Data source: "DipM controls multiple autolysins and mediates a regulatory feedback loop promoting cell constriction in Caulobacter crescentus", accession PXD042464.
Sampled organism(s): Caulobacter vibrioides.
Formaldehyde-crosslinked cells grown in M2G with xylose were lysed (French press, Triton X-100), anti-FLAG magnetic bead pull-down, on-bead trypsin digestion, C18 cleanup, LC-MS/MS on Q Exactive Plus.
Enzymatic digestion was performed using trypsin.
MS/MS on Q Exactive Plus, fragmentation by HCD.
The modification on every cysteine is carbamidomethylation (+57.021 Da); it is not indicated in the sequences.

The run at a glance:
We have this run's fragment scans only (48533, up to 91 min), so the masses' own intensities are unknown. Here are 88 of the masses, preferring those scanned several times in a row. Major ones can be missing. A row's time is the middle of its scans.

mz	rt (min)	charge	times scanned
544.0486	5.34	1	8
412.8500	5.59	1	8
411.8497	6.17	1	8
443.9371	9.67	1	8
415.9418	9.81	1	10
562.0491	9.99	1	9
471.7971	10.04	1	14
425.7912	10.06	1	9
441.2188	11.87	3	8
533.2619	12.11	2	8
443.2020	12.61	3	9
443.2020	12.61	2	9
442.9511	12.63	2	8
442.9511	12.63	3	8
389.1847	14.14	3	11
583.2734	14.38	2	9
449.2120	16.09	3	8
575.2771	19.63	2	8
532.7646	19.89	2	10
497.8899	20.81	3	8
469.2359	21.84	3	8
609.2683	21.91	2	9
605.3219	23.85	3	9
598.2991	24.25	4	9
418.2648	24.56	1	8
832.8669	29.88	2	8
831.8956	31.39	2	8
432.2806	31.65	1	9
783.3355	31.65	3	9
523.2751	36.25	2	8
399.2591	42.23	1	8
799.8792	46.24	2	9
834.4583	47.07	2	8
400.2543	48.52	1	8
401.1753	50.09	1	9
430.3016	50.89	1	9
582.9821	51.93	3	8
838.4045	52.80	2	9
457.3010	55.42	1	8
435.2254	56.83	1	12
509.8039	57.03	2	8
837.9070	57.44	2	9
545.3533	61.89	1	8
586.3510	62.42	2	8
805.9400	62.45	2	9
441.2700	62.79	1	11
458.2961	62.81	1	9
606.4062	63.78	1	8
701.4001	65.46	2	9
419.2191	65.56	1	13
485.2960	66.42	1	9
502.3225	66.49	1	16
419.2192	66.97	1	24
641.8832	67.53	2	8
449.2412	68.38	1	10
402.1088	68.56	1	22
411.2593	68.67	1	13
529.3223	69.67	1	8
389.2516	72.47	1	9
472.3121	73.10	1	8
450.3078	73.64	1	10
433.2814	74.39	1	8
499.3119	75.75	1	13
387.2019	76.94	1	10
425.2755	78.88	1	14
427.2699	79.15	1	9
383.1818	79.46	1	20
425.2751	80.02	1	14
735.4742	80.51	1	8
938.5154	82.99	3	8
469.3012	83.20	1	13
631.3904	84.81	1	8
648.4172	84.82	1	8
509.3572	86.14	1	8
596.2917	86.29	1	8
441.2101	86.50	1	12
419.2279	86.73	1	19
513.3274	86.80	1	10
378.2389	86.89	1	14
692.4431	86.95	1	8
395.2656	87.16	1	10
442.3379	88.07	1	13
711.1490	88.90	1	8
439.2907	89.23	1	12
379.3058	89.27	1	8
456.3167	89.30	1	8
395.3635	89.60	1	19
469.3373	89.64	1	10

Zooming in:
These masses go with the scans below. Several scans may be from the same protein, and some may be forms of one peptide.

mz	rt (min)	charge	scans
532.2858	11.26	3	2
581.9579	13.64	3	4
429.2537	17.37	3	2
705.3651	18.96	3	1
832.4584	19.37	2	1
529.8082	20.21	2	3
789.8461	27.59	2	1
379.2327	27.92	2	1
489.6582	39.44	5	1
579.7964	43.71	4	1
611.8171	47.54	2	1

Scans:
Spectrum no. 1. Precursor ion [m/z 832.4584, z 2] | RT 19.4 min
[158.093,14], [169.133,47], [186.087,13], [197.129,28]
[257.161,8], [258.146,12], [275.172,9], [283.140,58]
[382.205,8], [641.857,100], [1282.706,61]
Proposed peptide: NAPVPNNQKAELLQK, good, 90%
Protein: Deoxyhypusine synthase-like protein (CC_0359, Q9AB72)
Annotation: 275.17: y2; 1282.71: y11; 641.86: y11²⁺; 186.09: b2; 283.14: b3; 382.21: b4; 257.16: y2-H2O; 258.15: y2-NH3; 158.09: a2; 169.13: int(PV-CO); 197.13: int(PV)

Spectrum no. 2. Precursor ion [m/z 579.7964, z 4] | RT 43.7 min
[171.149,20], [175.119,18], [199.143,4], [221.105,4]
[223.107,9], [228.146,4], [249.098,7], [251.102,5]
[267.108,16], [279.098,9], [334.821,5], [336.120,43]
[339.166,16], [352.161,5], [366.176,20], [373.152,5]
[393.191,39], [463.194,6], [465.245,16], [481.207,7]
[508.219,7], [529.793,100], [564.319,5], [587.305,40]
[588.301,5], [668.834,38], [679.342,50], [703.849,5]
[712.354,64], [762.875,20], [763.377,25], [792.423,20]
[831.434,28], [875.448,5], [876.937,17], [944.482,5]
Proposed peptide: VVEHVDITSYDARPIIDSMR, firm, 99%
Protein: Deoxyhypusine synthase-like protein (CC_0359, Q9AB72)
Annotation: 175.12: y1; 393.19: y3; 508.22: y4; 831.43: y7; 529.79: y9²⁺; 587.31: y10²⁺; 668.83: y11²⁺; 712.35: y12²⁺; 762.88: y13²⁺; 876.94: y15²⁺; 199.14: b2; 465.25: b4; 564.32: b5; 679.34: b6; 792.42: b7; 703.85: y12-NH3²⁺; 171.15: a2; 223.11: int(SY-CO); 228.15: int(AR); 249.10: int(EH-H2O); 251.10: int(SY); 267.11: int(EH); 279.10: int(YD); 352.16: int(HVD); 366.18: int(VEH); 481.21: int(EHVD); 763.38: y13²⁺ 13C

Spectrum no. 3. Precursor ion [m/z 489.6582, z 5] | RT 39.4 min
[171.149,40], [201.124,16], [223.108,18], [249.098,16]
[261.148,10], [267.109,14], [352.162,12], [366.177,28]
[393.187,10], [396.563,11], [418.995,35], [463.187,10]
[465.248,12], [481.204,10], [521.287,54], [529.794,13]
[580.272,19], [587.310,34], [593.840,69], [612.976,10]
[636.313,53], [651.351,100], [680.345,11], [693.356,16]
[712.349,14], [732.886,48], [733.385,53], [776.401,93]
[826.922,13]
Against scan 2, this peptide measures about 128.10 Da heavier. The peaks in common include scan 2's b4. Shifted by that mass, divided by the ion's charge: that scan's y3 to 521.29 (y4 here), y4 to 636.31 (y5 here), y9²⁺ to 593.84 (y10²⁺ here), y10²⁺ to 651.35 (y11²⁺ here), y11²⁺ to 732.89 (y12²⁺ here).
Proposed peptide: VVEHVDITSYDARPIIDSMRK, good, 90%
Protein: Deoxyhypusine synthase-like protein (CC_0359, Q9AB72)
Annotation: 521.29: y4; 261.15: y4²⁺; 636.31: y5; 593.84: y10²⁺; 651.35: y11²⁺; 732.89: y12²⁺; 776.40: y13²⁺; 826.92: y14²⁺; 465.25: b4; 171.15: a2; 249.10: int(EH-H2O); 267.11: int(EH); 352.16: int(HVD); 366.18: int(VEH); 481.20: int(EHVD); 733.39: y12²⁺ 13C

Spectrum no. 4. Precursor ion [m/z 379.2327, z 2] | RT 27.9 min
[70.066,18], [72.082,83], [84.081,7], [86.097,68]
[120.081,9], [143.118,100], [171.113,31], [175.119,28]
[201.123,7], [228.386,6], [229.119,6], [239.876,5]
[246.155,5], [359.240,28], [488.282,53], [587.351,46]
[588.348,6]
Proposed peptide: LGDLLAR, good, 90% or LDGLLAR, speculative, 5%
The fragments do not clearly separate these candidates.
Protein: Asparagine synthetase C-terminal domain protein (CCNA_02794, A0A0H3CA04)
Annotation (best match): 175.12: y1; 246.16: y2; 359.24: y3; 587.35: y5; 171.11: b2; 143.12: a2; 201.12: int(DL-CO); 229.12: int(DL); 86.10: L/I immonium

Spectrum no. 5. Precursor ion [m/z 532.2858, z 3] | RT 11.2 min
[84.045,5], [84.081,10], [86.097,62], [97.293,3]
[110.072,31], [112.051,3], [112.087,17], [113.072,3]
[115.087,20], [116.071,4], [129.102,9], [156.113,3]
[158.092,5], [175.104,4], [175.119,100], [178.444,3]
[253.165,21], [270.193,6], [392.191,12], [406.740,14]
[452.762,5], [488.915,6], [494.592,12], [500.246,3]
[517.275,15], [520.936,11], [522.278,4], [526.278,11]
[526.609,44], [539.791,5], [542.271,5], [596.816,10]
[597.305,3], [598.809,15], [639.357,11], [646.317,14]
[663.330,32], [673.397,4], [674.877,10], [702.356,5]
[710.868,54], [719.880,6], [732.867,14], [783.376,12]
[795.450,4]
Proposed peptide: IRELGSRHENLDR, firm, 99%
Protein: DUF465 domain-containing protein (CCNA_03400, A0A0H3CD62)
Annotation: 175.12: y1; 517.28: y4; 646.32: y5; 783.38: y6; 392.19: y6²⁺; 542.27: y9²⁺; 598.81: y10²⁺; 663.33: y11²⁺; 494.59: y12³⁺; 270.19: b2; 406.74: b7²⁺; 539.79: b9²⁺; 596.82: b10²⁺; 710.87: b12²⁺; 158.09: y1-NH3; 500.25: y4-NH3; 732.87: y12-NH3²⁺; 253.17: b2-NH3; 795.45: b7-NH3; 702.36: b12-NH3²⁺; 526.28: precursor-H2O³⁺; 526.61: precursor-NH3³⁺; 84.05: E-H2O immonium; 86.10: L/I immonium; 110.07: H immonium; 112.09: R-NH3 immonium

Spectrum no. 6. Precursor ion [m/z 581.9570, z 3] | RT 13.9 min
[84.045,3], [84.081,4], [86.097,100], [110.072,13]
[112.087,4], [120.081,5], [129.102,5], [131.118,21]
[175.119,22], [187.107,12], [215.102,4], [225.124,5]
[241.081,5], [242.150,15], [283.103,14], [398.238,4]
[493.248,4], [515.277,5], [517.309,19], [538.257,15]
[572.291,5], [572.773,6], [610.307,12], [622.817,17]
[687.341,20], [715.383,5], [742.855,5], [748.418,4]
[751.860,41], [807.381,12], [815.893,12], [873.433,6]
Proposed peptide: IQEETNRPGSDGTALR, firm, 99%
Protein: DUF465 domain-containing protein (CCNA_03400, A0A0H3CD62)
Annotation: 175.12: y1; 517.31: y5; 873.43: y9; 515.28: y10²⁺; 572.29: y11²⁺; 622.82: y12²⁺; 687.34: y13²⁺; 751.86: y14²⁺; 815.89: y15²⁺; 242.15: b2; 742.86: y14-H2O²⁺; 807.38: y15-NH3²⁺; 225.12: b2-NH3; 84.05: E-H2O immonium; 86.10: L/I immonium; 112.09: R-NH3 immonium

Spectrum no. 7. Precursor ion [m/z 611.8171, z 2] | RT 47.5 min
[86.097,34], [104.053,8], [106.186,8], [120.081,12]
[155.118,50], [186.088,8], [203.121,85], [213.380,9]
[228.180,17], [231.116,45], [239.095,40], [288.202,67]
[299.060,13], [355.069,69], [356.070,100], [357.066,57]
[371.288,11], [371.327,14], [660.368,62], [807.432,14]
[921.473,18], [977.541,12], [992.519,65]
Proposed peptide: VMANFGLSDLR, firm, 99%
Protein: LasT-family rRNA methylase (CCNA_02605, A0A0H3CB27)
Annotation: 288.20: y2; 660.37: y6; 807.43: y7; 921.47: y8; 992.52: y9; 231.12: b2; 203.12: a2; 186.09: int(AN); 86.10: L/I immonium; 104.05: M immonium; 120.08: F immonium

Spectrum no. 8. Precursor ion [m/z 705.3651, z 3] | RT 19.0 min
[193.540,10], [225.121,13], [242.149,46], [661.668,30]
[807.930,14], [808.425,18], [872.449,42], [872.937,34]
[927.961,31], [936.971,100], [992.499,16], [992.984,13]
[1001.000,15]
Relative to scan 6, the neutral mass is about 370.22 Da heavier. The peaks in common include that scan's b2. Shifted by that mass, divided by the ion's charge: that scan's y12²⁺ to 807.93 (y15²⁺ here), y13²⁺ to 872.45 (y16²⁺ here), y14²⁺ to 936.97 (y17²⁺ here), y15²⁺ to 1001.00 (y18²⁺ here).
Proposed peptide: IQEETNRPGSDGTALRELK, good, 90%
Protein: DUF465 domain-containing protein (CCNA_03400, A0A0H3CD62)
Annotation: 807.93: y15²⁺; 872.45: y16²⁺; 936.97: y17²⁺; 1001.00: y18²⁺; 242.15: b2; 225.12: b2-NH3; 808.43: y15²⁺ 13C

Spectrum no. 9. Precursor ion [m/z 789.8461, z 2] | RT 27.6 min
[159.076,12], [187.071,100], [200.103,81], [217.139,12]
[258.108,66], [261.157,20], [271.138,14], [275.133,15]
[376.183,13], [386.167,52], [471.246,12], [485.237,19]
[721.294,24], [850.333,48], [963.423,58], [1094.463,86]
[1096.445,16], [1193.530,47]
Proposed peptide: DAAQVMLECNADGGK, firm, 99%
Protein: Uncharacterized protein (CCNA_00438, A0A0H3C5W5)
Annotation: 261.16: y3; 376.18: y4; 721.29: y7; 850.33: y8; 963.42: y9; 1094.46: y10; 1193.53: y11; 187.07: b2; 258.11: b3; 386.17: b4; 485.24: b5; 159.08: a2; 200.10: int(AQ); 271.14: int(AAQ)

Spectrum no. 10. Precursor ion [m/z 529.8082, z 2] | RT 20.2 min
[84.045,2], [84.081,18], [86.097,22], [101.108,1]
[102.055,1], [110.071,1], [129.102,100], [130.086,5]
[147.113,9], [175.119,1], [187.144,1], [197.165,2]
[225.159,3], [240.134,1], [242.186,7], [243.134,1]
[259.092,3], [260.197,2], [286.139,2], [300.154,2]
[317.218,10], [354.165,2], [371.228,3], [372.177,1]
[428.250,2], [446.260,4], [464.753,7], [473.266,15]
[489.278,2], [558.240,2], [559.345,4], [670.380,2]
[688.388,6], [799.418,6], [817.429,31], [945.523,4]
Proposed peptide: LKEEIEGLK, firm, 99%
Protein: DUF465 domain-containing protein (CCNA_03400, A0A0H3CD62)
Annotation: 147.11: y1; 260.20: y2; 317.22: y3; 446.26: y4; 559.35: y5; 688.39: y6; 817.43: y7; 945.52: y8; 473.27: y8²⁺; 242.19: b2; 371.23: b3; 799.42: b7; 129.10: y1-H2O; 130.09: y1-NH3; 428.25: y4-H2O; 670.38: y6-H2O; 464.75: y8-NH3²⁺; 225.16: b2-NH3; 243.13: int(EI); 259.09: int(EE); 300.15: int(IEG); 354.17: int(EEI-H2O); 372.18: int(EEI); 84.05: E-H2O immonium; 84.08: K-NH3 immonium; 86.10: L/I immonium; 101.11: K immonium; 102.06: E immonium

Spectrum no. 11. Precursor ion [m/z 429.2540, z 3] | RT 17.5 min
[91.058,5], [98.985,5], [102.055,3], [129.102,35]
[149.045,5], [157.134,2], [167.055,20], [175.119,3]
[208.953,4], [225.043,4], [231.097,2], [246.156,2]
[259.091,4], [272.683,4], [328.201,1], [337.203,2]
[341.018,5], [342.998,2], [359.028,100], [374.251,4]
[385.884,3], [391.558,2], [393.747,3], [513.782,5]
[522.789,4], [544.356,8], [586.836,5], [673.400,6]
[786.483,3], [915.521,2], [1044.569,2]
Against scan 10, this peptide measures about 227.14 Da heavier. Shifted by that mass: scan 10's y1 to 374.25 (y3 here), y3 to 544.36 (y5 here), y4 to 673.40 (y6 here), y5 to 786.48 (y7 here), y6 to 915.52 (y8 here).
Proposed peptide: LKEEIEGLKAR, firm, 99%
Protein: DUF465 domain-containing protein (CCNA_03400, A0A0H3CD62)
Annotation: 175.12: y1; 246.16: y2; 374.25: y3; 544.36: y5; 272.68: y5²⁺; 673.40: y6; 337.20: y6²⁺; 786.48: y7; 393.75: y7²⁺; 915.52: y8; 1044.57: y9; 522.79: y9²⁺; 586.84: y10²⁺; 391.56: y10³⁺; 328.20: y6-H2O²⁺; 513.78: y9-H2O²⁺; 102.06: E immonium

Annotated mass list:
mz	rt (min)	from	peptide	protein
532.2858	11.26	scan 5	IRELGSRHENLDR	DUF465 domain-containing protein (A0A0H3CD62)
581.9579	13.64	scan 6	IQEETNRPGSDGTALR	DUF465 domain-containing protein (A0A0H3CD62)
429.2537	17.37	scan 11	LKEEIEGLKAR	DUF465 domain-containing protein (A0A0H3CD62)
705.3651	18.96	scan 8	IQEETNRPGSDGTALRELK	DUF465 domain-containing protein (A0A0H3CD62)
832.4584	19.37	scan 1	NAPVPNNQKAELLQK	CC_0359
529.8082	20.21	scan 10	LKEEIEGLK	DUF465 domain-containing protein (A0A0H3CD62)
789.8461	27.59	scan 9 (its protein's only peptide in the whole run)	DAAQVMLECNADGGK	Uncharacterized protein (A0A0H3C5W5) (rests on one peptide)
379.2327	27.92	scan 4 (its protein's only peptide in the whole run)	LGDLLAR	Asparagine synthetase C-terminal domain protein (A0A0H3CA04) (rests on one peptide)
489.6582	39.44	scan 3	VVEHVDITSYDARPIIDSMRK	CC_0359
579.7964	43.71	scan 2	VVEHVDITSYDARPIIDSMR	CC_0359
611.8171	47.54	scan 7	VMANFGLSDLR	LasT-family rRNA methylase (A0A0H3CB27)

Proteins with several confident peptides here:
- Scans 1, 2 and 3: 3 peptides of Deoxyhypusine synthase-like protein (CC_0359, Q9AB72). These scans cover residues 19-54 of its 367 residues.
- Scans 5, 6, 8, 10 and 11: 5 peptides of DUF465 domain-containing protein (CCNA_03400, A0A0H3CD62). These scans cover residues 7-19, 21-39 and 45-55 of its 57 residues.